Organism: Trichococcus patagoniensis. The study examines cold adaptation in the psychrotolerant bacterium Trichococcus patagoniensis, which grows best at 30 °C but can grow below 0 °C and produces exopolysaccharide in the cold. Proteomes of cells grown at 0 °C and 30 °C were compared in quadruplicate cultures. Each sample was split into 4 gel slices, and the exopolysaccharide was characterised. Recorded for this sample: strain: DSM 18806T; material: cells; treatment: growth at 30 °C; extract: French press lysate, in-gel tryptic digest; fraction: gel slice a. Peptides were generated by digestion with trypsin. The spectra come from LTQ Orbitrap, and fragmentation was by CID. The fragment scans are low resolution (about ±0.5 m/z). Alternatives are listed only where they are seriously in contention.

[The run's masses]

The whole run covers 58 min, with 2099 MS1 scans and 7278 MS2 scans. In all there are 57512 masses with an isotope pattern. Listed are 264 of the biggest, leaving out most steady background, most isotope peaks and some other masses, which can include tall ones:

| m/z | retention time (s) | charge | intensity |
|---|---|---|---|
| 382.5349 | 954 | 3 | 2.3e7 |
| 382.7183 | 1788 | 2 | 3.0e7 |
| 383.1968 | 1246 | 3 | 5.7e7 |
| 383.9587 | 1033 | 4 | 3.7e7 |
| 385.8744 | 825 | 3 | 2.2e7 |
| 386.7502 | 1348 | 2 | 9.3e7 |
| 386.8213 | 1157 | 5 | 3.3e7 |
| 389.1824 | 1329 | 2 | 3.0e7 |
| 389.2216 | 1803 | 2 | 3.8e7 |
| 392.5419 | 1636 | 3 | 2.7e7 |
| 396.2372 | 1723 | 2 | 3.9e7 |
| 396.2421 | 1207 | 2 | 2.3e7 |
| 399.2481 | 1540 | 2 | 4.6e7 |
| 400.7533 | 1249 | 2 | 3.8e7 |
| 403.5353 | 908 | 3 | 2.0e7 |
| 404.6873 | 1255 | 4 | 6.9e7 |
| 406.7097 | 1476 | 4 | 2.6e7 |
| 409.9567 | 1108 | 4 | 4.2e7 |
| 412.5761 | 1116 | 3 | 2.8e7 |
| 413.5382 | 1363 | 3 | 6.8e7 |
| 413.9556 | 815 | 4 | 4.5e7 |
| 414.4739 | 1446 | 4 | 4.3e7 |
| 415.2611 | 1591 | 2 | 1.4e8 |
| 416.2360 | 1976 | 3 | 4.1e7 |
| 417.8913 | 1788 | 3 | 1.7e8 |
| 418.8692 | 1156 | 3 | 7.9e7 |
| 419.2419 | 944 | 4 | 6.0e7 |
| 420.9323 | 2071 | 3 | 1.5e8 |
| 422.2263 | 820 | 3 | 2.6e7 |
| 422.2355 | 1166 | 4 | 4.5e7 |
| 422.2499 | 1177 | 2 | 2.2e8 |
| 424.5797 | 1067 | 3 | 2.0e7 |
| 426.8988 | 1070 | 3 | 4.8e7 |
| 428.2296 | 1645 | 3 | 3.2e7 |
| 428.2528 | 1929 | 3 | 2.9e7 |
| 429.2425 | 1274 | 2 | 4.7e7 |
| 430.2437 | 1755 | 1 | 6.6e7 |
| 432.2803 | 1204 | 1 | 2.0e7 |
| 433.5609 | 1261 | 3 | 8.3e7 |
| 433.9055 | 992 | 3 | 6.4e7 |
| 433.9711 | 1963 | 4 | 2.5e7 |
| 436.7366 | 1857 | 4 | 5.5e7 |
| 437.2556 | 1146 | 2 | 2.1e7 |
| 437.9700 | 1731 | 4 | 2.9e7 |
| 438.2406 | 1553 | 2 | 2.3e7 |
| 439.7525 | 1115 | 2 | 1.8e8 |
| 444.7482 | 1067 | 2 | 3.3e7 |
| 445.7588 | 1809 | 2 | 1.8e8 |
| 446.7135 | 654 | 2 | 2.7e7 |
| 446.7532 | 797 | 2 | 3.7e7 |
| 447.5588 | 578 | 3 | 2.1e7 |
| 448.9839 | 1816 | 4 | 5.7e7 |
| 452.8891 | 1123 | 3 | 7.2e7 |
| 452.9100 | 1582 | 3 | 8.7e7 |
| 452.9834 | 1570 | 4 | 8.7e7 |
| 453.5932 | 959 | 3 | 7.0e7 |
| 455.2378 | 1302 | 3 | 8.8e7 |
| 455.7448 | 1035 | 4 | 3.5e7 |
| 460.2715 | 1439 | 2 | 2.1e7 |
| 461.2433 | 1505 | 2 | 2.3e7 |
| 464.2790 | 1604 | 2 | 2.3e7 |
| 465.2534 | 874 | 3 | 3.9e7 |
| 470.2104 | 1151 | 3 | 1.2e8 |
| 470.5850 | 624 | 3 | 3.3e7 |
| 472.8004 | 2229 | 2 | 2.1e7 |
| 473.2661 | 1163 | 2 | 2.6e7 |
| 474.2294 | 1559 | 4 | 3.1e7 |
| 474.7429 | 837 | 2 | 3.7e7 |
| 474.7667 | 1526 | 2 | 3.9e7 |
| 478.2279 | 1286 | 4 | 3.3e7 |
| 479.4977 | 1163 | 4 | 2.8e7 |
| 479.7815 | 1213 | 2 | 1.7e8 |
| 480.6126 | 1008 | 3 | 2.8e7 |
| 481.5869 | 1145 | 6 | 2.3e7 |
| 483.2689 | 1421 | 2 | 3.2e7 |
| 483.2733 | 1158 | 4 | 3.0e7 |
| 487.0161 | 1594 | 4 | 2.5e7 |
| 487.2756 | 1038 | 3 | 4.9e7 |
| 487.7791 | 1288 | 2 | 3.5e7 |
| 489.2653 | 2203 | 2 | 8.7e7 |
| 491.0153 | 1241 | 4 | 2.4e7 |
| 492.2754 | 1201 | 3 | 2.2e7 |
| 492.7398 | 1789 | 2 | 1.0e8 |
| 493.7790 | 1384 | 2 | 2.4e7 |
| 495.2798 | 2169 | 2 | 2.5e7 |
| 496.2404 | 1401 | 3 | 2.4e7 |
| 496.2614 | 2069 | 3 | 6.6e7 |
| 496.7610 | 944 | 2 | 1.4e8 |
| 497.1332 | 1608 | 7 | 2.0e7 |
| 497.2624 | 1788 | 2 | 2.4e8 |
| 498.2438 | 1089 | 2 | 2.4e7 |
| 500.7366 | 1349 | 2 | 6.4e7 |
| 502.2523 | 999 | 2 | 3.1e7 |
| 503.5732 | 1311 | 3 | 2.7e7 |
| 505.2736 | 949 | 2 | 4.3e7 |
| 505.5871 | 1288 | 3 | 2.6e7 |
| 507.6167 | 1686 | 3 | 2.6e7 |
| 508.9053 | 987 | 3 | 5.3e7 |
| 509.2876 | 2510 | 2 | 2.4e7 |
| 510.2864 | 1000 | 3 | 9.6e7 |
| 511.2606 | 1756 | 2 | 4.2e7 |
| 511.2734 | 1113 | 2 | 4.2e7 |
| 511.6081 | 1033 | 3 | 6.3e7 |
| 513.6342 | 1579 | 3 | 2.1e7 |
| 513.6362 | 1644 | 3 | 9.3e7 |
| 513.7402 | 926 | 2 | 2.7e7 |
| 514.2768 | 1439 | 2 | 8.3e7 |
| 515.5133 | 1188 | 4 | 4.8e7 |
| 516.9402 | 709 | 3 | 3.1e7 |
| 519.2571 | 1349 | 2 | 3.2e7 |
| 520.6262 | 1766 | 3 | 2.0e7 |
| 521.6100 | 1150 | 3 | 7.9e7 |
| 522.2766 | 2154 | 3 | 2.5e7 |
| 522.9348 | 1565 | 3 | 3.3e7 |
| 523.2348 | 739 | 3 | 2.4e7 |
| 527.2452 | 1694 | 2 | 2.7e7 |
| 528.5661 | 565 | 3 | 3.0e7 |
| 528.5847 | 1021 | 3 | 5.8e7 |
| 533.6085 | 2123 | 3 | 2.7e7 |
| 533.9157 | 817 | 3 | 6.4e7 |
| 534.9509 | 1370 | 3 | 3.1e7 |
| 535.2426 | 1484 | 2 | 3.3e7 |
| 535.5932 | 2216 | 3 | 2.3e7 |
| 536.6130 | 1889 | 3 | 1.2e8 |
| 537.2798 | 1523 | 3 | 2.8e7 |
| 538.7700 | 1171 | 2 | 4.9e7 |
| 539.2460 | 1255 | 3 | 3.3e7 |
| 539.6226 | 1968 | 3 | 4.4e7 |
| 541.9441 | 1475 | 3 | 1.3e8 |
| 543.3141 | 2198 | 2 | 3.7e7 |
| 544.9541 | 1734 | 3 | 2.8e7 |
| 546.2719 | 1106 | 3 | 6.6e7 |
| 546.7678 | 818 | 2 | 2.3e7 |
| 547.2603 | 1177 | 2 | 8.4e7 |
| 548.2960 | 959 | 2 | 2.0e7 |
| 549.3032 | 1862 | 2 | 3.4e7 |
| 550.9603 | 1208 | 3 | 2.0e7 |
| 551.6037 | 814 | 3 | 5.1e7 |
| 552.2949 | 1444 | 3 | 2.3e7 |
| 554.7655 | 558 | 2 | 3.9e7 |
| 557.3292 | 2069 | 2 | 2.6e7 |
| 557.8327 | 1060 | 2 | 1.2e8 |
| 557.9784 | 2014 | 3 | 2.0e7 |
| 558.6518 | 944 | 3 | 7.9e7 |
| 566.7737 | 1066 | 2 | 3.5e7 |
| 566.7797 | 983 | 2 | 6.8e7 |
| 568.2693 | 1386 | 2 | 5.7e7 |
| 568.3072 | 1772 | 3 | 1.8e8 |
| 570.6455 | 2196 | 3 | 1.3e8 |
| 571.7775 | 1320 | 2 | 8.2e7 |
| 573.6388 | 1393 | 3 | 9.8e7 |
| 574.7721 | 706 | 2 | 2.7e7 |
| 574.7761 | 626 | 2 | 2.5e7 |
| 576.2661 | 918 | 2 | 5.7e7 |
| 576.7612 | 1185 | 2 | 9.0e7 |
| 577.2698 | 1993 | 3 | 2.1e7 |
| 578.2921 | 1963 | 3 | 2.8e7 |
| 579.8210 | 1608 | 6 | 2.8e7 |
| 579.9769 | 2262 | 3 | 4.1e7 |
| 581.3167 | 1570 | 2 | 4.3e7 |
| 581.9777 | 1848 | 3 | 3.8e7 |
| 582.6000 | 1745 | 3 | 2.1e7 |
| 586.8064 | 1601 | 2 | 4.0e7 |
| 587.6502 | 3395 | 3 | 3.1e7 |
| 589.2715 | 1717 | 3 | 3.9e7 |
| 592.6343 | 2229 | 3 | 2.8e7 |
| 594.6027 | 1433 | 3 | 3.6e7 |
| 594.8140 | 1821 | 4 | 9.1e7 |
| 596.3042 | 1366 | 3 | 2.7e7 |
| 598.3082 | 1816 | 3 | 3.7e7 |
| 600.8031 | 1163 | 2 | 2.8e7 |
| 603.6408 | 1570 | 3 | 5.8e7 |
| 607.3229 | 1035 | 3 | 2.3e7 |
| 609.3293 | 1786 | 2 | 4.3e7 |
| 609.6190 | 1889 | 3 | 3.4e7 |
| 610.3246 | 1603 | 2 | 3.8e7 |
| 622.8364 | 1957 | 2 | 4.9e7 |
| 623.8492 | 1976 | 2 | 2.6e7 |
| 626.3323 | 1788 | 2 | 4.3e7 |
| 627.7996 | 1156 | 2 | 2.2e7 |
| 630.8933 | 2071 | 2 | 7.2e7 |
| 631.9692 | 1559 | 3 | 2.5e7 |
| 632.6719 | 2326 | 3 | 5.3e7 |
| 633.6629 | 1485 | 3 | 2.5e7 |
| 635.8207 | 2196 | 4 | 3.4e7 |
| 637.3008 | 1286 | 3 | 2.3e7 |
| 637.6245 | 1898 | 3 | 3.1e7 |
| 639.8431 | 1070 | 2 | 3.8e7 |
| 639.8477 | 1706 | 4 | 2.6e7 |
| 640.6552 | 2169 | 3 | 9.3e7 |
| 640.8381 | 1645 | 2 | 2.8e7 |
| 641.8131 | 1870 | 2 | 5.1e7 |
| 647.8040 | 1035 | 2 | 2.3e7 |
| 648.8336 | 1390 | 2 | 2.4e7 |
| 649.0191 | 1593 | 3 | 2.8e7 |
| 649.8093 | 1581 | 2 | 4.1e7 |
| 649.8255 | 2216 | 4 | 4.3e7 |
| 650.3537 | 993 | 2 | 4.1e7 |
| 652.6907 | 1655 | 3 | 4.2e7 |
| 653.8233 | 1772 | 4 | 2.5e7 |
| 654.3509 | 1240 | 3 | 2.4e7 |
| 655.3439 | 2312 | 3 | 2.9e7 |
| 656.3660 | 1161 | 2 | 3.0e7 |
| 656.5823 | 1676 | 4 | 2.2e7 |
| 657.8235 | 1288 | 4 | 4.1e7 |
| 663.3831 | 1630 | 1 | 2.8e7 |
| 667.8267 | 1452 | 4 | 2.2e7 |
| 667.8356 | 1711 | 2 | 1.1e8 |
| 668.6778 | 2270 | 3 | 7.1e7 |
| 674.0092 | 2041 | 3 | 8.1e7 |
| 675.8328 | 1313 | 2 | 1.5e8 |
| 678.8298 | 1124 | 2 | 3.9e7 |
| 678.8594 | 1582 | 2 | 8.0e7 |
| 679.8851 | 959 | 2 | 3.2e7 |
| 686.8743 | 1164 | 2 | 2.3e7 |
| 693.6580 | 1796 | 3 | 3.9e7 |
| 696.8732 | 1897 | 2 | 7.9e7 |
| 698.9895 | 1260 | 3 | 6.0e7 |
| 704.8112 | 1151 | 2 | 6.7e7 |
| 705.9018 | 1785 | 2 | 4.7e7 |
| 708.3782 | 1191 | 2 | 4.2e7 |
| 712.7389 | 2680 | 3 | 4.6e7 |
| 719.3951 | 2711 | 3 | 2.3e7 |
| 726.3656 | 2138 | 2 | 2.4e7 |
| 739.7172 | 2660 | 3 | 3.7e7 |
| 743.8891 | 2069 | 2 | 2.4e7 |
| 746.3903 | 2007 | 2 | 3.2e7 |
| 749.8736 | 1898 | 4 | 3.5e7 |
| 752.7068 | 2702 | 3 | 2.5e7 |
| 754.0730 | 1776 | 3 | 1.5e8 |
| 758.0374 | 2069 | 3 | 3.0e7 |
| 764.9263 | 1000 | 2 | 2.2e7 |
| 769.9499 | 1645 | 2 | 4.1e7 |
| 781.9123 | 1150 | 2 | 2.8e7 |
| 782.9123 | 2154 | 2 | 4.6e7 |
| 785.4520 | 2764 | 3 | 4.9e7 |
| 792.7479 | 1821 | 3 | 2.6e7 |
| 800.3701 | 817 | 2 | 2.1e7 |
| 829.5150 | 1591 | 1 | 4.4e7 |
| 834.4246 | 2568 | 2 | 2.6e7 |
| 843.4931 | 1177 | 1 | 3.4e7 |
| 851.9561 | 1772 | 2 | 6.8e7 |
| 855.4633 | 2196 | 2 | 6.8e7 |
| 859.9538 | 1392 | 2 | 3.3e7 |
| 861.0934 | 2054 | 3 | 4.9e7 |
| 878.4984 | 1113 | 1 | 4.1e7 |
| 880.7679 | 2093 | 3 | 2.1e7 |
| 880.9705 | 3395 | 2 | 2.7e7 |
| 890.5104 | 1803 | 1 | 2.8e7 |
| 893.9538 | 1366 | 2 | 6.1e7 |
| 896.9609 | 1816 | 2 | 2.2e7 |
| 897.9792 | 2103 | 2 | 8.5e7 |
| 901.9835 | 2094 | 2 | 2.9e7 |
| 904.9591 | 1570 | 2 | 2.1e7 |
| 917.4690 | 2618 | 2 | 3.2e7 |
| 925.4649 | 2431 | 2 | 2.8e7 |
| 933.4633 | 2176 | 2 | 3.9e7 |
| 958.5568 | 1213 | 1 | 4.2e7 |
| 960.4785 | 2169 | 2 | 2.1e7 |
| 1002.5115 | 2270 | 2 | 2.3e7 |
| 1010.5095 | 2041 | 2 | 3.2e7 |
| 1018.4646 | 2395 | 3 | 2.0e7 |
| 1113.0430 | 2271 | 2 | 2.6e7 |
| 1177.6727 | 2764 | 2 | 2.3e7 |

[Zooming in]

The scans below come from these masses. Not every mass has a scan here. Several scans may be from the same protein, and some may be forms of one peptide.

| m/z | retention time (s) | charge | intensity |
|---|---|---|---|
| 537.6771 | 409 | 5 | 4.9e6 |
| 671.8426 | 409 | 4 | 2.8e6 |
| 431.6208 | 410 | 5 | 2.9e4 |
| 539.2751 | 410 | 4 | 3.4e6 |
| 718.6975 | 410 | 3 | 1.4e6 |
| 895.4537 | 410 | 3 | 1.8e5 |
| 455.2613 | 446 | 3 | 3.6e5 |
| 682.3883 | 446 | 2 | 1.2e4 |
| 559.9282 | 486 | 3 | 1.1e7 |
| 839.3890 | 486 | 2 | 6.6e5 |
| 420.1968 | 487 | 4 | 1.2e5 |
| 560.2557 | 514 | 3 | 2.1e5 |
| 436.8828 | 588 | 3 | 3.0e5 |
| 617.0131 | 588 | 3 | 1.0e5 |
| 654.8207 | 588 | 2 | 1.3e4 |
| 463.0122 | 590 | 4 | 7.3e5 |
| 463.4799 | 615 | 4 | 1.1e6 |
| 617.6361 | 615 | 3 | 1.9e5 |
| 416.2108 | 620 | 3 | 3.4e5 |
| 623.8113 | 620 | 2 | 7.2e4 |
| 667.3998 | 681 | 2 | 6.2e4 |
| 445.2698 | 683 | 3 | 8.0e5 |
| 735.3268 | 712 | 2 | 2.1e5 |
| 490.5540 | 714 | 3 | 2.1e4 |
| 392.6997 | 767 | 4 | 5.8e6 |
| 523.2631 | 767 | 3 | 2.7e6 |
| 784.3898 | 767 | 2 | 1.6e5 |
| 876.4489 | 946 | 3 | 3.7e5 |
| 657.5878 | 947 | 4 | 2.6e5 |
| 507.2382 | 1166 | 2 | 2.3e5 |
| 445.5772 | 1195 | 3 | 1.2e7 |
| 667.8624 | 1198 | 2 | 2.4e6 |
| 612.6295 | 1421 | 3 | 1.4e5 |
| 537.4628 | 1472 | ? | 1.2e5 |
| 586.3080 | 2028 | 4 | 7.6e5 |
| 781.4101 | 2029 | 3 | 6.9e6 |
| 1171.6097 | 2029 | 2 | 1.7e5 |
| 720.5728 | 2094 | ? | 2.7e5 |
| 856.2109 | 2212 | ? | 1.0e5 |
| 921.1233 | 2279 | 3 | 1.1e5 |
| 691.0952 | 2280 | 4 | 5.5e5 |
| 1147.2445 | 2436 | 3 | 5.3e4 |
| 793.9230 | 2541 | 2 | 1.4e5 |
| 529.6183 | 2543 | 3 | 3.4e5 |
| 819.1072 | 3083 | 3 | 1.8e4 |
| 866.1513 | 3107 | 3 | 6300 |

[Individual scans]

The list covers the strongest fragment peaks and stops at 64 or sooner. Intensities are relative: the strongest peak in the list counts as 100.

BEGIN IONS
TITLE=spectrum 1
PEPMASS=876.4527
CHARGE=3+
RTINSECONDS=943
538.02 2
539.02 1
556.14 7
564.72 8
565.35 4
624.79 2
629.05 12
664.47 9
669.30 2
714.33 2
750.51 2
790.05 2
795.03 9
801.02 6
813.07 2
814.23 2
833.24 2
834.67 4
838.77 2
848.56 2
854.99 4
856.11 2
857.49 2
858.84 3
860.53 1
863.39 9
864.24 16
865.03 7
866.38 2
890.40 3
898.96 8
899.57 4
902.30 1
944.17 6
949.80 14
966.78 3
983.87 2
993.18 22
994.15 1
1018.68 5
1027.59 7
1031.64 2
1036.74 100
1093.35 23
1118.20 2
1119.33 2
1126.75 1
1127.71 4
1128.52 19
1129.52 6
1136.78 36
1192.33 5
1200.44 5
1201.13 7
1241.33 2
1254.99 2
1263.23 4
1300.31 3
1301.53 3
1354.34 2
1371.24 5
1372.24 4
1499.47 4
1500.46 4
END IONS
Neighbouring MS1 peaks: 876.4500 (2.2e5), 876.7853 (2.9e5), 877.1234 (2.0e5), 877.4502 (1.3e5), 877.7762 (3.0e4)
Potential peptides:
1) LNQSISSTAGNQVAKPSAPQSNATQK (99%)
Protein: Translation initiation factor IF-2 (infB, A0A2T5IKA0)
Labelled peaks:
m/z 538.02: b5-H2O
m/z 556.14: b5
m/z 564.72: y11^2
m/z 629.05: y12^2
m/z 664.47: y13^2
m/z 795.03: y24-NH3^3 or y24-H2O^3
m/z 834.67: y16^2
m/z 863.39: y17^2
m/z 898.96: y18^2
m/z 944.17: y9
m/z 949.80: y19^2
m/z 993.18: y20^2
m/z 1036.74: y21^2
m/z 1093.35: y22^2
m/z 1128.52: y11
m/z 1129.52: y11 13C
m/z 1136.78: y23^2
m/z 1200.44: y24^2
m/z 1300.31: b13
m/z 1371.24: b14
m/z 1372.24: b14 13C
m/z 1499.47: b15
m/z 1500.46: b15 13C

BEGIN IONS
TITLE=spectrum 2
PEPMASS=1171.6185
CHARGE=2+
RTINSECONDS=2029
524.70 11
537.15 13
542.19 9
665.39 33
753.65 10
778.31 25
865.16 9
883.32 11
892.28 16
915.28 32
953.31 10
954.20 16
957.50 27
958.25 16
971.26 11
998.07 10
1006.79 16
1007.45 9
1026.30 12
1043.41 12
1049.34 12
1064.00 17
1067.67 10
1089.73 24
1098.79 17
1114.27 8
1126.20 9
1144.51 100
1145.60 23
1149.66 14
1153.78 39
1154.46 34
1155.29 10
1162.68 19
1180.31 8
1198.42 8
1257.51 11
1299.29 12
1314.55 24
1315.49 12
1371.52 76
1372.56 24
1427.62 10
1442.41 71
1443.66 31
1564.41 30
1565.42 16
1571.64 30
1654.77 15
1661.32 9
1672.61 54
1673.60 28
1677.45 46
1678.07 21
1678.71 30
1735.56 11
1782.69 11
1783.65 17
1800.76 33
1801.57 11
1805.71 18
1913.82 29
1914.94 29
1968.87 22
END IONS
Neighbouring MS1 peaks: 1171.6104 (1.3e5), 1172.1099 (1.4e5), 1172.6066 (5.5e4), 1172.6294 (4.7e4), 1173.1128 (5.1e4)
Potential peptides:
1) NTNVIQTEAGGITQHIGAYQVK (99%)
Protein: Translation initiation factor IF-2 (infB, A0A2T5IKA0)
Labelled peaks:
m/z 537.15: y4
m/z 542.19: b5
m/z 665.39: y6
m/z 778.31: y7
m/z 883.32: b8-NH3
m/z 915.28: y8
m/z 953.31: b9-H2O
m/z 954.20: b9-NH3
m/z 957.50: y18^2
m/z 971.26: b9
m/z 1006.79: y19^2
m/z 1026.30: y9-NH3
m/z 1043.41: y9
m/z 1064.00: y20^2
m/z 1144.51: y10
m/z 1145.60: y10 13C
m/z 1162.68: parent-H2O^2
m/z 1180.31: b12-H2O
m/z 1198.42: b12
m/z 1257.51: y11
m/z 1299.29: b13
m/z 1314.55: y12
m/z 1315.49: y12 13C
m/z 1371.52: y13
m/z 1372.56: y13 13C
m/z 1427.62: b14
m/z 1442.41: y14
m/z 1564.41: b15
m/z 1565.42: b15 13C
m/z 1571.64: y15
m/z 1654.77: y16-H2O
m/z 1672.61: y16
m/z 1673.60: y16 13C
m/z 1677.45: b16
m/z 1782.69: y17-H2O
m/z 1783.65: y17-NH3
m/z 1800.76: y17
m/z 1801.57: y17 13C
m/z 1805.71: b18
m/z 1913.82: y18
m/z 1914.94: y18 13C
m/z 1968.87: b19

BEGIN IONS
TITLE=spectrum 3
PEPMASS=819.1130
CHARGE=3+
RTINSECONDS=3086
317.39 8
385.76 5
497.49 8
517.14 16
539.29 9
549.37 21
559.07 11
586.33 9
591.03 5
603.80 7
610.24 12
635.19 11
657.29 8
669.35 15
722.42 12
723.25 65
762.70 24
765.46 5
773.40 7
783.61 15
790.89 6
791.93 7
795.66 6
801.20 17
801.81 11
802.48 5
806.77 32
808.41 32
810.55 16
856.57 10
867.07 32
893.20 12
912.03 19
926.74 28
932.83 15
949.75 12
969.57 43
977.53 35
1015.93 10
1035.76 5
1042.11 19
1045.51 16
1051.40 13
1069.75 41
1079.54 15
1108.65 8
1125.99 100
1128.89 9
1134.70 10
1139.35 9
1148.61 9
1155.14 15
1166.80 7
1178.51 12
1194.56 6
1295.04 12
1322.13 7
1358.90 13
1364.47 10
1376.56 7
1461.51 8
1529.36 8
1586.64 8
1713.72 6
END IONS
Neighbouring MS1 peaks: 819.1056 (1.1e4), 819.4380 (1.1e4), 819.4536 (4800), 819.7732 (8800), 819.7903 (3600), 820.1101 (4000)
Potential peptides:
1) SPIAGIAIPLTQVDDAAFASEALGK (90%)
Protein: PTS system IIA component (Glc family) /PTS system IIB component (Glc family) /PTS system IIC component (Glc family) (C8U37_11112, A0A2T5IJD2)
Labelled peaks:
m/z 517.14: y5
m/z 539.29: b6
m/z 586.33: y6-H2O
m/z 610.24: b7
m/z 657.29: y7-H2O
m/z 723.25: b8
m/z 802.48: b9-H2O
m/z 808.41: b17-H2O^2
m/z 867.07: y17^2
m/z 893.20: y9
m/z 926.74: b19^2
m/z 969.57: b20^2
m/z 1015.93: y20^2
m/z 1069.75: b22^2
m/z 1079.54: y11 or y22^2
m/z 1155.14: b24^2
m/z 1194.56: y12
m/z 1376.56: b14

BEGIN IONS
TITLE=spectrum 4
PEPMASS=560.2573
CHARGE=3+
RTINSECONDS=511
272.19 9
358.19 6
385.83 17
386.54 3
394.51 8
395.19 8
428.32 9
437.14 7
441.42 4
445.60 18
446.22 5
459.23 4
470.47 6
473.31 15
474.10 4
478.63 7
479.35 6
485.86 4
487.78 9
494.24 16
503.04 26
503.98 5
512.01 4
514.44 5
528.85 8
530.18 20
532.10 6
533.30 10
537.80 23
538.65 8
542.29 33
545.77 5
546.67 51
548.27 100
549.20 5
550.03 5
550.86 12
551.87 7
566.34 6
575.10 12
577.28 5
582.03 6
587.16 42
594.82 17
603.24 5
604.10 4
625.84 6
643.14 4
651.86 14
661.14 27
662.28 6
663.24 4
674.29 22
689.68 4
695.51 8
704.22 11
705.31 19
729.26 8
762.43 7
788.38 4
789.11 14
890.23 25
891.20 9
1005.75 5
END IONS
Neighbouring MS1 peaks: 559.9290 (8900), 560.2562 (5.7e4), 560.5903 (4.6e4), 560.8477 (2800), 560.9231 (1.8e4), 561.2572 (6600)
Potential peptides:
1) SNRPSYGQN(+0.98)SGGSNPR (65%)
2) SNRPSYGQ(+0.98)NSGGSNPR (35%)
These differ only in where the modification sits.
Protein: Translation initiation factor IF-2 (infB, A0A2T5IKA0)
Labelled peaks (first sequence):
m/z 272.19: y2
m/z 358.19: b3
m/z 395.19: y8^2
m/z 445.60: b8^2
m/z 459.23: y9^2
m/z 473.31: y4
m/z 487.78: y10^2
m/z 494.24: b9-H2O^2
m/z 503.04: b9^2
m/z 530.18: y5
m/z 537.80: b10-H2O^2
m/z 542.29: b5
m/z 546.67: b10^2
m/z 575.10: b11^2
m/z 587.16: y6
m/z 594.82: b12-H2O^2
m/z 661.14: y13^2
m/z 674.29: y7
m/z 704.22: b14^2
m/z 705.31: b6
m/z 762.43: b7
m/z 789.11: y8
m/z 890.23: b8
m/z 891.20: b8 13C

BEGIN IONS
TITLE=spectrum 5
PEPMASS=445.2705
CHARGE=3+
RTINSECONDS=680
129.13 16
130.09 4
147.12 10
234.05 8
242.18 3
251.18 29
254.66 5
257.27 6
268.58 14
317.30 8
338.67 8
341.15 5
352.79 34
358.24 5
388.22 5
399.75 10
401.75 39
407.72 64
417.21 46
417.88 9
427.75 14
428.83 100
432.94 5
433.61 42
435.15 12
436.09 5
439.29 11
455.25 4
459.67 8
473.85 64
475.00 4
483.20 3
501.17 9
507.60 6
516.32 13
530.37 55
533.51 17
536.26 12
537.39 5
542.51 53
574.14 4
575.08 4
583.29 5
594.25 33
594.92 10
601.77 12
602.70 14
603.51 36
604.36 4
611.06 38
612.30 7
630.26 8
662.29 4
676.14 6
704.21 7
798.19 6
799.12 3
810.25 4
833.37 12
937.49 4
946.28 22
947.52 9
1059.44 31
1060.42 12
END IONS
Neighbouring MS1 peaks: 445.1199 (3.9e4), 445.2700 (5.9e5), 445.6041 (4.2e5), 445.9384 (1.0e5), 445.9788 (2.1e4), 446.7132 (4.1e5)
Potential peptides:
1) LHREPAEIIKK (99%)
Protein: Translation initiation factor IF-2 (infB, A0A2T5IKA0)
Labelled peaks:
m/z 129.13: y1-H2O
m/z 147.12: y1
m/z 251.18: b2
m/z 268.58: b4^2
m/z 317.30: b5^2
m/z 352.79: b6^2
m/z 388.22: y3
m/z 399.75: y7^2
m/z 407.72: y10^3
m/z 417.21: b7^2
m/z 439.29: parent-H2O^3
m/z 455.25: y8-H2O^2
m/z 473.85: b8^2
m/z 501.17: y4
m/z 530.37: b9^2
m/z 533.51: y9-H2O^2
m/z 536.26: b4
m/z 537.39: b4 13C
m/z 542.51: y9^2
m/z 594.25: b10^2
m/z 601.77: y10-H2O^2
m/z 611.06: y10^2
m/z 630.26: y5
m/z 704.21: b6
m/z 833.37: b7
m/z 946.28: b8
m/z 1059.44: b9
m/z 1060.42: b9 13C

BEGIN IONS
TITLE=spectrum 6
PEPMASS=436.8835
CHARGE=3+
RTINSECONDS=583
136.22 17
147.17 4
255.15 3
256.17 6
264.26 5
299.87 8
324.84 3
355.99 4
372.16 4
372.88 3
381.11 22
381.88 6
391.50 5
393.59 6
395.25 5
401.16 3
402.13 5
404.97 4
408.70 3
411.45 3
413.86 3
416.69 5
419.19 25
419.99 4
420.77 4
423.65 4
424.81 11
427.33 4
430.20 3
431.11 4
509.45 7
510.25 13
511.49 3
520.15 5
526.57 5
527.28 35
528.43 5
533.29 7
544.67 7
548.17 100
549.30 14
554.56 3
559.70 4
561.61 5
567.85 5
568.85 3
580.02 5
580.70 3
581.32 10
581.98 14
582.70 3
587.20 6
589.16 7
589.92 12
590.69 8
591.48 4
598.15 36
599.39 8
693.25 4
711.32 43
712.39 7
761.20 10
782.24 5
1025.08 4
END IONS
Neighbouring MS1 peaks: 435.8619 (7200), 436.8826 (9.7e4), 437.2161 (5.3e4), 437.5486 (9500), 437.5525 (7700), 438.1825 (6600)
Potential peptides:
1) RVYEYANEHK (99%)
Protein: Translation initiation factor IF-2 (infB, A0A2T5IKA0)
Labelled peaks:
m/z 136.22: immonium Y
m/z 147.17: y1
m/z 256.17: b2
m/z 299.87: y5^2
m/z 381.11: y6^2
m/z 401.16: b3-H2O
m/z 402.13: b3-NH3
m/z 419.19: b3
m/z 419.99: b3 13C
m/z 510.25: y4-NH3
m/z 527.28: y4 or y8^2
m/z 548.17: b4
m/z 549.30: b4 13C
m/z 581.98: b9^2
m/z 598.15: y5
m/z 711.32: b5
m/z 712.39: b5 13C
m/z 761.20: y6
m/z 782.24: b6

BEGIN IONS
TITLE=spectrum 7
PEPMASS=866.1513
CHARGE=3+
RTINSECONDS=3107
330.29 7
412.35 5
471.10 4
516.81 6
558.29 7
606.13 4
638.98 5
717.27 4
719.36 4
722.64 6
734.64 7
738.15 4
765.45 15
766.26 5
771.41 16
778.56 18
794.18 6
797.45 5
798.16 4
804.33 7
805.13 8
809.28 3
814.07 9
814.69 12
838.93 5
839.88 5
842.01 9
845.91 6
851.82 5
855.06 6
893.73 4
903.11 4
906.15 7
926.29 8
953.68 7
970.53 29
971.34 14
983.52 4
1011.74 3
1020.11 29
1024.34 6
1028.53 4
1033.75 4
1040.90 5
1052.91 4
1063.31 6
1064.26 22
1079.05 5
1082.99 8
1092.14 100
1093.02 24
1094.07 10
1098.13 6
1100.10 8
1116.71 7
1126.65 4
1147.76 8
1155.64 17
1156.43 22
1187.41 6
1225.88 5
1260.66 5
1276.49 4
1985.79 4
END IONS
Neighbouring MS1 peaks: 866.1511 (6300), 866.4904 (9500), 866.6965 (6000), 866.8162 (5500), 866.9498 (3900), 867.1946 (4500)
Potential peptides:
1) ADVQGSVEALAASLQKIEVEGVRVK (90%)
Protein: Translation initiation factor IF-2 (infB, A0A2T5IKA0)
Labelled peaks:
m/z 471.10: b5
m/z 765.45: y22-H2O^3 or y22-NH3^3
m/z 771.41: y22^3
m/z 778.56: y14^2
m/z 804.33: y23^3
m/z 805.13: y15-H2O^2
m/z 814.07: y15^2
m/z 970.53: b10 or y18^2
m/z 1020.11: y19^2 or b20^2
m/z 1028.53: y9
m/z 1082.99: y21-H2O^2
m/z 1092.14: y21^2
m/z 1098.13: b22^2
m/z 1156.43: y22^2
m/z 1225.88: b24^2

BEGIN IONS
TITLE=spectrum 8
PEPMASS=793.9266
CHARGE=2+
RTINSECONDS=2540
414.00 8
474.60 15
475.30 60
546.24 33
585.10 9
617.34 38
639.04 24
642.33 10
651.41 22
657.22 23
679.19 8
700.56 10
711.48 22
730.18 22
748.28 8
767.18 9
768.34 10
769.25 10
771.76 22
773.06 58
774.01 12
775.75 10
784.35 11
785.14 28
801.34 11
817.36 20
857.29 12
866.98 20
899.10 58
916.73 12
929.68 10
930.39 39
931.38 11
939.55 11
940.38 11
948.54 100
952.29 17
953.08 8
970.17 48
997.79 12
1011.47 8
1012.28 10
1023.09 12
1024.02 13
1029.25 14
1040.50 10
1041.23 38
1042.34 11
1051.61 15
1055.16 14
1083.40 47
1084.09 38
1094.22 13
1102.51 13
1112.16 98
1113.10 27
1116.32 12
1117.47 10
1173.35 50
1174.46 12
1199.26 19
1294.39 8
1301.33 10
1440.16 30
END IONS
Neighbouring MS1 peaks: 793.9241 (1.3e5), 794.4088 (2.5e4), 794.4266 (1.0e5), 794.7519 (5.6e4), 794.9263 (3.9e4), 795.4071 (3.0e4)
Potential peptides:
1) ADVQGSVEALAASLQK (99%)
Protein: Translation initiation factor IF-2 (infB, A0A2T5IKA0)
Labelled peaks:
m/z 414.00: b4
m/z 475.30: y4
m/z 546.24: y5
m/z 617.34: y6
m/z 639.04: b7-H2O
m/z 651.41: y13^2
m/z 657.22: b7
m/z 730.18: y7
m/z 801.34: y8
m/z 857.29: b9
m/z 930.39: y9
m/z 931.38: y9 13C
m/z 952.29: b10-H2O
m/z 970.17: b10
m/z 1012.28: y10-NH3
m/z 1029.25: y10
m/z 1041.23: b11
m/z 1042.34: b11 13C
m/z 1094.22: b12-H2O
m/z 1112.16: b12
m/z 1113.10: b12 13C
m/z 1116.32: y11
m/z 1117.47: y11 13C
m/z 1173.35: y12
m/z 1174.46: y12 13C
m/z 1199.26: b13
m/z 1294.39: b14-H2O
m/z 1301.33: y13

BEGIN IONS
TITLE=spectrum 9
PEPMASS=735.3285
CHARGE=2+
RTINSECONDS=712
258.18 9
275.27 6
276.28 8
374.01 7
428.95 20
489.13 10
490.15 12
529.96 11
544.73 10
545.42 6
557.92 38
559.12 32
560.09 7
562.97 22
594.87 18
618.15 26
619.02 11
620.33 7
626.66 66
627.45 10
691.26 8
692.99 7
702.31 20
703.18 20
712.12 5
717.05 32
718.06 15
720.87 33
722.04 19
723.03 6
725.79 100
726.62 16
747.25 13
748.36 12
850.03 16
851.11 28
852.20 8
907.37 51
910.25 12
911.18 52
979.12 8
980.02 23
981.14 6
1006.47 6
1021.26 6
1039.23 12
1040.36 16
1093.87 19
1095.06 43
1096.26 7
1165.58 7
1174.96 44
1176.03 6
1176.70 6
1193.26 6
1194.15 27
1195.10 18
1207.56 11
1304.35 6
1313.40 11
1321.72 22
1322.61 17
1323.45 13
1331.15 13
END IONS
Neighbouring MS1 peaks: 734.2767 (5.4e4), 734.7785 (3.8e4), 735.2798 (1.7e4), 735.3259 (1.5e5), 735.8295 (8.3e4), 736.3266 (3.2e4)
Potential peptides:
1) VYNSVSENEDASR (90%)
Protein: Serine protease Do (C8U37_11845, A0A2T5IEH5)
Labelled peaks:
m/z 545.42: b5-H2O
m/z 691.26: y6
m/z 907.37: y8
m/z 1006.47: y9
m/z 1207.56: y11

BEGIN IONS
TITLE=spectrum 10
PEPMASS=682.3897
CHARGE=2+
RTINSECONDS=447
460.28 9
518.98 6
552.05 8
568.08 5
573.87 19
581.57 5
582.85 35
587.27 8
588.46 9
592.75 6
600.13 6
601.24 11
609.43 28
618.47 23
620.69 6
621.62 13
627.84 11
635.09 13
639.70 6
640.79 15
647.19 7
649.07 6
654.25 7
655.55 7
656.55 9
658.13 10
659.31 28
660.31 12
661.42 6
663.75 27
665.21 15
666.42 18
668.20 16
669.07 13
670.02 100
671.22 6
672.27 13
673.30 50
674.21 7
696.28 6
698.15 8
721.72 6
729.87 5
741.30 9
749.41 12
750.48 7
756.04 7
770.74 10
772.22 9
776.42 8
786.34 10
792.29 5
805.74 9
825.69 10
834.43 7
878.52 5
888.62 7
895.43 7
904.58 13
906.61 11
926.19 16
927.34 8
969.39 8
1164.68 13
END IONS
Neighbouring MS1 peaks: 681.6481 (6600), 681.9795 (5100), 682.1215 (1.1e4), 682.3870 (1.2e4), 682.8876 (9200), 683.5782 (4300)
Potential peptides:
1) KAPATGIHKPTDK (99%)
Protein: Translation initiation factor IF-2 (infB, A0A2T5IKA0)
Labelled peaks:
m/z 460.28: y4
m/z 582.85: y11^2
m/z 588.46: y5
m/z 618.47: y12^2
m/z 673.30: parent-H2O^2
m/z 776.42: b8
m/z 878.52: y8-NH3
m/z 895.43: y8
m/z 904.58: b9
m/z 1164.68: y11

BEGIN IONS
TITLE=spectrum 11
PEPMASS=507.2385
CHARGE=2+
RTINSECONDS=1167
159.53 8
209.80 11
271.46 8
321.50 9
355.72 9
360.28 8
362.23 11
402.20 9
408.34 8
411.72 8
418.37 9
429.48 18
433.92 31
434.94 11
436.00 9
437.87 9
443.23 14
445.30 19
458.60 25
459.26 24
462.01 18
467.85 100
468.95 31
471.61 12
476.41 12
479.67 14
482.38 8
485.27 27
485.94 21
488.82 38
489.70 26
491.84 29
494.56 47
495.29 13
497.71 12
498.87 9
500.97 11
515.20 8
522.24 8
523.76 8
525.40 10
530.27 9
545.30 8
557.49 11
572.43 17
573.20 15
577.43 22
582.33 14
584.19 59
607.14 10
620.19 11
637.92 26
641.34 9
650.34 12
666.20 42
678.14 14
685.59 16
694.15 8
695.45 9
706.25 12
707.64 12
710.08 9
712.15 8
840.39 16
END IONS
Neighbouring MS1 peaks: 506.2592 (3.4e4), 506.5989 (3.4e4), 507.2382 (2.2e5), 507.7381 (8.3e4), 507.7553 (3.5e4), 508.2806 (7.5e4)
Potential peptides: unassigned

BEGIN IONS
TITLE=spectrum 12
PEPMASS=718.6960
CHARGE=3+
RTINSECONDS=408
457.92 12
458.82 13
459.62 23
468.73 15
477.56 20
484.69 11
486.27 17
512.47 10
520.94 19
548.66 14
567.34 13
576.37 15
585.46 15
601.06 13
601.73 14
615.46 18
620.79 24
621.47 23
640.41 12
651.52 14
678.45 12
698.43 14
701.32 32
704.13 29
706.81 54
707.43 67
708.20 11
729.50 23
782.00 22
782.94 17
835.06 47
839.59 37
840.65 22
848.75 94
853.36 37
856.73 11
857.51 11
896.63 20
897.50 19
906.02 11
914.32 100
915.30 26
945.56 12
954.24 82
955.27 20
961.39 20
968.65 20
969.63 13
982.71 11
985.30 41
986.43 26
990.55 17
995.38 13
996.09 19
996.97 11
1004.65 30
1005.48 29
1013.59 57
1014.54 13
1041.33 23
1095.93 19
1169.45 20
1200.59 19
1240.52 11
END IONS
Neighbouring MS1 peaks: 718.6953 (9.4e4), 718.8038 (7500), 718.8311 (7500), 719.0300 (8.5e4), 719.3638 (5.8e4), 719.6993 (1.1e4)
Potential peptides:
1) NTNRPAQATSQAGQNRPNTK (99%)
Protein: Translation initiation factor IF-2 (infB, A0A2T5IKA0)
Labelled peaks:
m/z 477.56: b9^2
m/z 486.27: b4
m/z 585.46: b11^2
m/z 601.06: y11^2
m/z 620.79: b12^2
m/z 651.52: y12^2
m/z 835.06: y16^2
m/z 848.75: b16^2
m/z 853.36: b8
m/z 914.32: y8
m/z 915.30: y8 13C
m/z 954.24: b9 or b18^2
m/z 985.30: y9
m/z 986.43: y9 13C
m/z 1004.65: b19^2
m/z 1041.33: b10
m/z 1169.45: b11
m/z 1200.59: y11
m/z 1240.52: b12

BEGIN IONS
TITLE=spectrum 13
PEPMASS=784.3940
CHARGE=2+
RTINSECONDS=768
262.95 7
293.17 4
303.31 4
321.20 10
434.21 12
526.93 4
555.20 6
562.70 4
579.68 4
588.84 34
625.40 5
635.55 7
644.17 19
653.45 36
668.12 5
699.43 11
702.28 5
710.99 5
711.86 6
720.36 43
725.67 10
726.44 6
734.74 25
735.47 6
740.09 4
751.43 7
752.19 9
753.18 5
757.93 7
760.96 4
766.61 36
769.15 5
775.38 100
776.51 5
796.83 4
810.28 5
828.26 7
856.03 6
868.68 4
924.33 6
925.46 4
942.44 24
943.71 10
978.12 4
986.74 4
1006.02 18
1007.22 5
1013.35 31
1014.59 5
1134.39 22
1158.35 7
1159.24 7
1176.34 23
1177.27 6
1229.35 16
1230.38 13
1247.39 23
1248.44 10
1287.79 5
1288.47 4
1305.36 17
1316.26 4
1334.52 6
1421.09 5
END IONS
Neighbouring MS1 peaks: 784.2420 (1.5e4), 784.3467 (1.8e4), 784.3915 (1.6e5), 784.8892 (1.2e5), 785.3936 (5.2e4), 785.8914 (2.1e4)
Potential peptides:
1) VYEYANEHKISSK (99%)
Protein: Translation initiation factor IF-2 (infB, A0A2T5IKA0)
Labelled peaks:
m/z 262.95: b2
m/z 321.20: y3
m/z 434.21: y4
m/z 526.93: a4
m/z 555.20: b4
m/z 588.84: y10^2
m/z 644.17: y11-H2O^2
m/z 653.45: y11^2
m/z 699.43: y6
m/z 725.67: y12-H2O^2
m/z 734.74: y12^2
m/z 740.09: b6
m/z 775.38: parent-H2O^2
m/z 810.28: y7-H2O
m/z 828.26: y7
m/z 924.33: y8-H2O
m/z 925.46: y8-H2O 13C
m/z 942.44: y8
m/z 1006.02: b8
m/z 1007.22: b8 13C
m/z 1013.35: y9
m/z 1134.39: b9
m/z 1158.35: y10-H2O
m/z 1176.34: y10
m/z 1177.27: y10 13C
m/z 1229.35: b10-H2O
m/z 1247.39: b10
m/z 1248.44: b10 13C
m/z 1288.47: y11-NH3
m/z 1305.36: y11
m/z 1334.52: b11

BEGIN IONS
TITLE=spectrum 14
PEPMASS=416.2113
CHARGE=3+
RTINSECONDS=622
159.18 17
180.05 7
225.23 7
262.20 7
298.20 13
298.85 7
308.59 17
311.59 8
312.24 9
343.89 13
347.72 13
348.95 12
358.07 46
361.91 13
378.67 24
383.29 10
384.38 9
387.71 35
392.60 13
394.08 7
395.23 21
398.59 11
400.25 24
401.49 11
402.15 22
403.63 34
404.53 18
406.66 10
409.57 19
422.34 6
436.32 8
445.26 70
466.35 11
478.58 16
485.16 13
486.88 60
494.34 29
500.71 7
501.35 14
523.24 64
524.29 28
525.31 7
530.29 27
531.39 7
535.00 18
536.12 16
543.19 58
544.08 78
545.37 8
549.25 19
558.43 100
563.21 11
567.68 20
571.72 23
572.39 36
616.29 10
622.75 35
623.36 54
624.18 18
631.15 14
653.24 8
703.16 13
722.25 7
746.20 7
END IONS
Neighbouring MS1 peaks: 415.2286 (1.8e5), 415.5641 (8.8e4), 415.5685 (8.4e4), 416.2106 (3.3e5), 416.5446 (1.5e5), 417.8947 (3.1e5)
Potential peptides:
1) MNRVDSVSPNK (99%)
Protein: Translation initiation factor IF-2 (infB, A0A2T5IKA0)
Labelled peaks:
m/z 308.59: b5^2
m/z 358.07: y3
m/z 402.15: b3
m/z 436.32: b8-H2O^2
m/z 445.26: y4 or b8^2
m/z 501.35: y9^2 or b4
m/z 544.08: y5
m/z 558.43: y10^2
m/z 616.29: b5
m/z 631.15: y6
m/z 703.16: b6
m/z 746.20: y7

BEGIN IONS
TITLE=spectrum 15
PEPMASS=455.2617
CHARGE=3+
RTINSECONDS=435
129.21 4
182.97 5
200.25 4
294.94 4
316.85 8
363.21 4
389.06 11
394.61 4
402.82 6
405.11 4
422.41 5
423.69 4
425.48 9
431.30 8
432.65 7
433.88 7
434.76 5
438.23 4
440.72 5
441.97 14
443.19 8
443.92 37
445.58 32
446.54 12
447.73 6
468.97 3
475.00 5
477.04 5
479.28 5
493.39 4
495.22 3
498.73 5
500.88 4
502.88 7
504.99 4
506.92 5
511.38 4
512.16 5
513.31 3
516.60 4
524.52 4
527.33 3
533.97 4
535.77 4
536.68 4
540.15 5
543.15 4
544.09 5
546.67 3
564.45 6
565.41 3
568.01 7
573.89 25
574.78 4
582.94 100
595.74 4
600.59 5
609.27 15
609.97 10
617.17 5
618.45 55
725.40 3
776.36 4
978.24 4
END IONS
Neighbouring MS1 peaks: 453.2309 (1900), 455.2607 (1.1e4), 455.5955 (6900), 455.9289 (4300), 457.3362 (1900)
Same neutral mass as scan 10, at another charge and at about the same time. The peaks in common include that scan's b8, y11^2 and y12^2.
Potential peptides:
1) KAPATGIHKPTDK (99%)
Protein: Translation initiation factor IF-2 (infB, A0A2T5IKA0)
Labelled peaks:
m/z 200.25: b2
m/z 389.06: b8^2 or y11^3
m/z 443.92: b9-H2O^2
m/z 573.89: y11-H2O^2
m/z 582.94: y11^2
m/z 609.27: b12^2 or y12-H2O^2
m/z 618.45: y12^2
m/z 725.40: y6
m/z 776.36: b8

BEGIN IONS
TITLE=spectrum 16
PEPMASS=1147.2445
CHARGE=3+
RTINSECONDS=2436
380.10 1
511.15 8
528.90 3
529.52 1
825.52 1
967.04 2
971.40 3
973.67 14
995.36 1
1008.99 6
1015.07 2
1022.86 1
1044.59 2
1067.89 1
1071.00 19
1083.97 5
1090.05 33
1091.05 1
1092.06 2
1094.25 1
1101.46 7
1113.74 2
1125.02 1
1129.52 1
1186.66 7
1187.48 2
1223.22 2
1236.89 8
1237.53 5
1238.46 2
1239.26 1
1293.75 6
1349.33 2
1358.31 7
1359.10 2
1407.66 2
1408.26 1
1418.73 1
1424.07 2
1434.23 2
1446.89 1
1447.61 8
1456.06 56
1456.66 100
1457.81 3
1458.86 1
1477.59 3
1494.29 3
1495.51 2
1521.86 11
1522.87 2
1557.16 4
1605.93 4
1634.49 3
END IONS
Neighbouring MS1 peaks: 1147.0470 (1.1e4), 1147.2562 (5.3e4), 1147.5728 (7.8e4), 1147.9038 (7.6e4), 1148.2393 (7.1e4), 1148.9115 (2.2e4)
Potential peptides:
1) TAGPAMPVEITGLNAAPQAGDHFVVFEDEKTAR (99%)
Protein: Translation initiation factor IF-2 (infB, A0A2T5IKA0)
Labelled peaks:
m/z 511.15: b6-H2O
m/z 528.90: b6
m/z 973.67: y17^2
m/z 1071.00: y30^3
m/z 1090.05: y31^3
m/z 1101.46: y20^2
m/z 1186.66: y22^2
m/z 1236.89: y23^2
m/z 1293.75: y24^2
m/z 1358.31: y25^2
m/z 1407.66: y26^2
m/z 1456.66: y27^2
m/z 1477.59: y12
m/z 1494.29: b16
m/z 1521.86: y28^2
m/z 1557.16: y29^2
m/z 1605.93: y30^2
m/z 1634.49: y31^2

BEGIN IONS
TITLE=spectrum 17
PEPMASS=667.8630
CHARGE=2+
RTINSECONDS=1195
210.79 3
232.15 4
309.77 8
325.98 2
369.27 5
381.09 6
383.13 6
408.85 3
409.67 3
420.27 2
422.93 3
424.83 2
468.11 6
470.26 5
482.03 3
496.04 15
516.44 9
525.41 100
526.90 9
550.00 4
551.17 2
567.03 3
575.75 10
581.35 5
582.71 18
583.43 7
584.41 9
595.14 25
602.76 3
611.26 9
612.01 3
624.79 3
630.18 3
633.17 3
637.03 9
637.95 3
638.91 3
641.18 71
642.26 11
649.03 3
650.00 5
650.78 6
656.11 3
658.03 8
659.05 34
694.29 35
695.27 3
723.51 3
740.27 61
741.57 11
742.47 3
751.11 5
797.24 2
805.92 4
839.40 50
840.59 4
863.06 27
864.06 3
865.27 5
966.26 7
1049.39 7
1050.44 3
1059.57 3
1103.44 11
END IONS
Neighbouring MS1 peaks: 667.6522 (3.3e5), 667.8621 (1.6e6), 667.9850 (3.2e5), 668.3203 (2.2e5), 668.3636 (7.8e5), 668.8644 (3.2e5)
Potential peptides:
1) IGDPIVVGNTHGR (99%)
Protein: Translation initiation factor IF-2 (infB, A0A2T5IKA0)
Labelled peaks:
m/z 232.15: y2
m/z 369.27: y3
m/z 383.13: b4
m/z 468.11: a5
m/z 470.26: y4
m/z 496.04: b5
m/z 516.44: y10-H2O^2
m/z 525.41: y10^2
m/z 582.71: y11^2
m/z 584.41: y5
m/z 595.14: b6
m/z 611.26: y12^2
m/z 641.18: y6
m/z 642.26: y6 13C
m/z 659.05: parent-H2O^2
m/z 694.29: b7
m/z 695.27: b7 13C
m/z 740.27: y7
m/z 839.40: y8
m/z 840.59: y8 13C
m/z 865.27: b9
m/z 966.26: b10
m/z 1049.39: y10
m/z 1050.44: y10 13C
m/z 1103.44: b11

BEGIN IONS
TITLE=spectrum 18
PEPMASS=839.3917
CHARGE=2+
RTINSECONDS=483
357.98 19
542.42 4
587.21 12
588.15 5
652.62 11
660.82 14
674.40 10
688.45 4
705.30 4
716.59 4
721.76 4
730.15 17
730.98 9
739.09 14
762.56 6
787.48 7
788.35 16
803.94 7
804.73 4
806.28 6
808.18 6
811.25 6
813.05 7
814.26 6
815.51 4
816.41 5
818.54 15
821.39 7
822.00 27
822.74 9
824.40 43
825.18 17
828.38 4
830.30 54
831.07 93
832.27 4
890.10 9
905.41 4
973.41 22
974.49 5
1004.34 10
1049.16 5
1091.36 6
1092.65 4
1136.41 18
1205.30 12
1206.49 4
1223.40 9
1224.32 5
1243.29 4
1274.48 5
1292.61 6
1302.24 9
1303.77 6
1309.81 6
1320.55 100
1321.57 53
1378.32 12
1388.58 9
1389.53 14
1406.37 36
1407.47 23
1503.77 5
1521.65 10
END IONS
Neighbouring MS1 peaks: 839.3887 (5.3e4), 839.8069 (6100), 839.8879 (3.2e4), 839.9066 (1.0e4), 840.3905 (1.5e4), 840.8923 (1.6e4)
Potential peptides:
1) SNRPSYGQNSGGSNPR (99%)
Protein: Translation initiation factor IF-2 (infB, A0A2T5IKA0)
Labelled peaks:
m/z 357.98: b3
m/z 542.42: b5
m/z 587.21: y6
m/z 588.15: y6 13C
m/z 660.82: y13^2
m/z 674.40: y7
m/z 705.30: b6
m/z 739.09: y14^2
m/z 788.35: y8
m/z 830.30: parent-H2O^2
m/z 890.10: b8
m/z 973.41: y10
m/z 974.49: y10 13C
m/z 1004.34: b9
m/z 1091.36: b10
m/z 1136.41: y11
m/z 1205.30: b12
m/z 1223.40: y12
m/z 1224.32: y12 13C
m/z 1274.48: b13-H2O
m/z 1292.61: b13
m/z 1320.55: y13
m/z 1321.57: y13 13C
m/z 1388.58: b14-H2O
m/z 1389.53: b14-NH3
m/z 1406.37: b14
m/z 1407.47: b14 13C
m/z 1503.77: b15

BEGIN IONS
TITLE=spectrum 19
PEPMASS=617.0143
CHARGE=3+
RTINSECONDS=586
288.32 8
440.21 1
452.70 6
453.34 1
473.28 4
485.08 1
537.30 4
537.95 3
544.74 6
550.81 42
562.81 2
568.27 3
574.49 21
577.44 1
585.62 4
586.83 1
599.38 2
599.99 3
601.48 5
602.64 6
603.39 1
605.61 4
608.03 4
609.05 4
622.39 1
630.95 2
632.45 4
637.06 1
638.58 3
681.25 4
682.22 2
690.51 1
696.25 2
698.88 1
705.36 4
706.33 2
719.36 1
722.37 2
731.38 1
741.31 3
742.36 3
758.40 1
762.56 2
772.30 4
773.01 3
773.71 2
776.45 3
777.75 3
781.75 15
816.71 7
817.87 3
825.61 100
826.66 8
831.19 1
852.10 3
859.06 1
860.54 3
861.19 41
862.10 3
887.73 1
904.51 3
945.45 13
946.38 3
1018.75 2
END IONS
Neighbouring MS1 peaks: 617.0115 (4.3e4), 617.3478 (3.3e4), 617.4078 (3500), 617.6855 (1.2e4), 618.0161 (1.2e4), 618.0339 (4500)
Compared with scan 10, the neutral mass is about 485.26 Da heavier. The peaks in common include that scan's b8 and b9. Moved by the same mass, divided by the ion's charge: scan 10's y4 to 945.45 (y8 here), y11^2 to 825.61 (y15^2 here), y12^2 to 861.19 (y16^2 here).
Potential peptides:
1) KAPATGIHKPTDKSELR (99%)
Protein: Translation initiation factor IF-2 (infB, A0A2T5IKA0)
Labelled peaks:
m/z 288.32: y2
m/z 473.28: y8^2
m/z 537.30: y9^2
m/z 550.81: y15^3
m/z 574.49: y16^3
m/z 632.45: y5
m/z 776.45: b8
m/z 781.75: b15^2
m/z 825.61: y15^2
m/z 861.19: y16^2
m/z 904.51: b9
m/z 945.45: y8
m/z 946.38: y8 13C

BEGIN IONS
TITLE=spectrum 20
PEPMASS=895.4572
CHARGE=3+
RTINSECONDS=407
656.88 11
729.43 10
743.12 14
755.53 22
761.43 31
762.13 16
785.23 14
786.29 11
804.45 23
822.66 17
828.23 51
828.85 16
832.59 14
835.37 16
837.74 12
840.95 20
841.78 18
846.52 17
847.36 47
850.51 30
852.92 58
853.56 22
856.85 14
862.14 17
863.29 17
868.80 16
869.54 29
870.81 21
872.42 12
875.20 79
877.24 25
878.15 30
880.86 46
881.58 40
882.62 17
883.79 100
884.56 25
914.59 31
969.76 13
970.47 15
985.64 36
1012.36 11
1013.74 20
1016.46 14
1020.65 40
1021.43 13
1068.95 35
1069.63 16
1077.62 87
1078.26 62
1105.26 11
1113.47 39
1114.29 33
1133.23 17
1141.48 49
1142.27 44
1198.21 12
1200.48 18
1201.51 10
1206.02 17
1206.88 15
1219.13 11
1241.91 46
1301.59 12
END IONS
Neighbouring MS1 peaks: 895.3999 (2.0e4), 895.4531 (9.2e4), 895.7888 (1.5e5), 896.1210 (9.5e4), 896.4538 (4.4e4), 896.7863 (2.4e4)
Compared with scan 12, this peptide measures about 530.28 Da heavier. Recurring here: that scan's y9 and y11. Shifted by that mass, divided by the ion's charge: scan 12's b4 to 1016.46 (b9 here), b9^2 to 743.12 (b14^2 here), b11^2 to 850.51 (b16^2 here).
Potential peptides:
1) TTAEKNTNRPAQATSQAGQNRPNTK (99%)
Protein: Translation initiation factor IF-2 (infB, A0A2T5IKA0)
Labelled peaks:
m/z 656.88: b12^2
m/z 729.43: y6
m/z 743.12: b14^2
m/z 761.43: y21^3
m/z 828.23: y23^3
m/z 850.51: b16^2
m/z 914.59: y8 or b18^2
m/z 985.64: y9
m/z 1016.46: b9
m/z 1020.65: y19^2
m/z 1077.62: y20^2
m/z 1141.48: y21^2
m/z 1200.48: y11
m/z 1201.51: y11 13C
m/z 1206.02: y22^2
m/z 1219.13: b23^2
m/z 1241.91: y23^2
m/z 1301.59: y12

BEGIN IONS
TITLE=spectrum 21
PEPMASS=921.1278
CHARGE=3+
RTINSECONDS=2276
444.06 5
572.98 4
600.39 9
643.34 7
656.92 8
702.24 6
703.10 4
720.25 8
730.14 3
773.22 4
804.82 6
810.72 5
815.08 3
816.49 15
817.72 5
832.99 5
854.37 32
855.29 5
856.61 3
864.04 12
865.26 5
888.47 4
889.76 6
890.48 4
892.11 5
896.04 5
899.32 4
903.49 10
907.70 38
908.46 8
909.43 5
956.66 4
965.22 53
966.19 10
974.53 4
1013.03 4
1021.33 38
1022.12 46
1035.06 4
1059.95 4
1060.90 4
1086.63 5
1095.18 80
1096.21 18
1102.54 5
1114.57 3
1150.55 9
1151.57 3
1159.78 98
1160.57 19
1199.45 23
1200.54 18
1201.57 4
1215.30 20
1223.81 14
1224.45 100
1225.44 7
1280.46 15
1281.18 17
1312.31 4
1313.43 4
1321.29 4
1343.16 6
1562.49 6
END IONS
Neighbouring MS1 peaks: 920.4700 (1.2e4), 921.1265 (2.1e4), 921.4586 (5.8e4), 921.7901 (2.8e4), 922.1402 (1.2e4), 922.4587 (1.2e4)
Potential peptides:
1) SNLEEFIDSGSAAKLPSKEDYYGLK (99%)
Protein: PTS system IIA component (Glc family) /PTS system IIB component (Glc family) /PTS system IIC component (Glc family) (C8U37_11112, A0A2T5IJD2)
Labelled peaks:
m/z 600.39: y10^2
m/z 643.34: y5
m/z 656.92: y11^2
m/z 702.24: b6-H2O
m/z 720.25: b6
m/z 816.49: y22^3 or b7-NH3
m/z 854.37: y23^3
m/z 864.04: y16^2
m/z 907.70: y17^2
m/z 965.22: y18^2
m/z 1021.33: y19^2
m/z 1059.95: b20^2
m/z 1095.18: y20^2
m/z 1102.54: y9
m/z 1150.55: y21-H2O^2
m/z 1159.78: y21^2
m/z 1199.45: y10
m/z 1200.54: y10 13C
m/z 1215.30: y22-H2O^2
m/z 1224.45: y22^2
m/z 1280.46: y23^2

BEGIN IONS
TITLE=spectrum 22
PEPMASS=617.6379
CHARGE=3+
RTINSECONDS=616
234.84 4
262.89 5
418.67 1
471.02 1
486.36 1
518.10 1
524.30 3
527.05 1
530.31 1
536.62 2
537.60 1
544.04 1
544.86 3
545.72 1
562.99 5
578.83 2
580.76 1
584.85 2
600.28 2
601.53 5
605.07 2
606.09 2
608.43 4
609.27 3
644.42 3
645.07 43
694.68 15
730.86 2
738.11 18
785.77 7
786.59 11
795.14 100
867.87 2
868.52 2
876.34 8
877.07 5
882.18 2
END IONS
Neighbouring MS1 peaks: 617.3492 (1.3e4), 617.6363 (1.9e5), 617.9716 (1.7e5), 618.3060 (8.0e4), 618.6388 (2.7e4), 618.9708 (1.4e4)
Potential peptides:
1) VYNSVSENEDASRRPK (90%)
Protein: Serine protease Do (C8U37_11845, A0A2T5IEH5)
Labelled peaks:
m/z 601.53: y10^2
m/z 645.07: y11^2
m/z 694.68: y12^2
m/z 738.11: y13^2
m/z 795.14: y14^2

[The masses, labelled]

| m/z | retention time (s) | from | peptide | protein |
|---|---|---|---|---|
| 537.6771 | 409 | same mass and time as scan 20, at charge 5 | TTAEKNTNRPAQATSQAGQNRPNTK | infB |
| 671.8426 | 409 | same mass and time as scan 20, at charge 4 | TTAEKNTNRPAQATSQAGQNRPNTK | infB |
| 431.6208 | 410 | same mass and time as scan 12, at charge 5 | NTNRPAQATSQAGQNRPNTK | infB |
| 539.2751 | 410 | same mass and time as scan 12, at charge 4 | NTNRPAQATSQAGQNRPNTK | infB |
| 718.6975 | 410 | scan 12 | NTNRPAQATSQAGQNRPNTK | infB |
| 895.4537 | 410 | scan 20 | TTAEKNTNRPAQATSQAGQNRPNTK | infB |
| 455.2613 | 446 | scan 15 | KAPATGIHKPTDK | infB |
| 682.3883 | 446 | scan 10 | KAPATGIHKPTDK | infB |
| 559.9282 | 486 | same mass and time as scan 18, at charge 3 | SNRPSYGQNSGGSNPR | infB |
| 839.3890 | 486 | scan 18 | SNRPSYGQNSGGSNPR | infB |
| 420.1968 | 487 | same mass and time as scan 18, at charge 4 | SNRPSYGQNSGGSNPR | infB |
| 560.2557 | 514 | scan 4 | SNRPSYGQN(+0.98)SGGSNPR (site uncertain) | infB |
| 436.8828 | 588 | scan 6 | RVYEYANEHK | infB |
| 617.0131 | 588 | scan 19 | KAPATGIHKPTDKSELR | infB |
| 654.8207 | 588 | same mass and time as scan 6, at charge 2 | RVYEYANEHK | infB |
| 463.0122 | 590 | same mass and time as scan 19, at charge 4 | KAPATGIHKPTDKSELR | infB |
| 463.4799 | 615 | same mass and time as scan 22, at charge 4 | VYNSVSENEDASRRPK | Serine protease Do (A0A2T5IEH5) |
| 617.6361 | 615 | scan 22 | VYNSVSENEDASRRPK | Serine protease Do (A0A2T5IEH5) |
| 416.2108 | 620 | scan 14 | MNRVDSVSPNK | infB |
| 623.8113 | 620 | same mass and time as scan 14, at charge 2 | MNRVDSVSPNK | infB |
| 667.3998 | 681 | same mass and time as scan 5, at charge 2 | LHREPAEIIKK | infB |
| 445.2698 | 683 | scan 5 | LHREPAEIIKK | infB |
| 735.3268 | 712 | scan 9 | VYNSVSENEDASR | Serine protease Do (A0A2T5IEH5) |
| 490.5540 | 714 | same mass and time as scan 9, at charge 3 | VYNSVSENEDASR | Serine protease Do (A0A2T5IEH5) |
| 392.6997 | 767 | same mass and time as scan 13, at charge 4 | VYEYANEHKISSK | infB |
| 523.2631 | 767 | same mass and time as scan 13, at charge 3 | VYEYANEHKISSK | infB |
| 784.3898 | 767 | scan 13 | VYEYANEHKISSK | infB |
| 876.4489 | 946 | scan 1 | LNQSISSTAGNQVAKPSAPQSNATQK | infB |
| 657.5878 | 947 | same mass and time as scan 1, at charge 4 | LNQSISSTAGNQVAKPSAPQSNATQK | infB |
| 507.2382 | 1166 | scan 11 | unlabelled | - |
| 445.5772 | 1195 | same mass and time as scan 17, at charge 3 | IGDPIVVGNTHGR | infB |
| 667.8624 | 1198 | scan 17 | IGDPIVVGNTHGR | infB |
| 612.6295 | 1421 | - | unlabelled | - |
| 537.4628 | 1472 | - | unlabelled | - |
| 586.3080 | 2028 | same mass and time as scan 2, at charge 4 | NTNVIQTEAGGITQHIGAYQVK | infB |
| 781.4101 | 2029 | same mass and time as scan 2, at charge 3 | NTNVIQTEAGGITQHIGAYQVK | infB |
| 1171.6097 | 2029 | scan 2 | NTNVIQTEAGGITQHIGAYQVK | infB |
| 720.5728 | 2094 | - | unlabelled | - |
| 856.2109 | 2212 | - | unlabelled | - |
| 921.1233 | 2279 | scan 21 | SNLEEFIDSGSAAKLPSKEDYYGLK | PTS system IIA component (Glc family) /PTS system IIB component (Glc family) /PTS system IIC component (Glc family) (A0A2T5IJD2) |
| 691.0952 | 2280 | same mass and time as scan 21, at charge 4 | SNLEEFIDSGSAAKLPSKEDYYGLK | PTS system IIA component (Glc family) /PTS system IIB component (Glc family) /PTS system IIC component (Glc family) (A0A2T5IJD2) |
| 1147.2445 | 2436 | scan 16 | TAGPAMPVEITGLNAAPQAGDHFVVFEDEKTAR | infB |
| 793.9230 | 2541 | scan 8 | ADVQGSVEALAASLQK | infB |
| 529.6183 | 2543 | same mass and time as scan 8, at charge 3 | ADVQGSVEALAASLQK | infB |
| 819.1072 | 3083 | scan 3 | SPIAGIAIPLTQVDDAAFASEALGK | PTS system IIA component (Glc family) /PTS system IIB component (Glc family) /PTS system IIC component (Glc family) (A0A2T5IJD2) |
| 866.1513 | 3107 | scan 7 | ADVQGSVEALAASLQKIEVEGVRVK | infB |

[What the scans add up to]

- Scans 1, 2, 4, 5, 6, 7, 8, 10, 12, 13, 14, 15, 16, 17, 18, 19 and 20: 15 peptides of Translation initiation factor IF-2 (infB, A0A2T5IKA0). These scans cover residues 5-18, 46-71, 79-95, 123-158, 180-195, 253-263, 343-364, 523-535, 549-581 and 625-649 of its 817 residues.
- Scans 3 and 21: 2 peptides of PTS system IIA component (Glc family) /PTS system IIB component (Glc family) /PTS system IIC component (Glc family) (C8U37_11112, A0A2T5IJD2). These scans cover residues 527-551 and 581-605 of its 724 residues.
- Scans 9 and 22: 2 peptides of Serine protease Do (C8U37_11845, A0A2T5IEH5). These scans cover residues 86-101 of its 502 residues.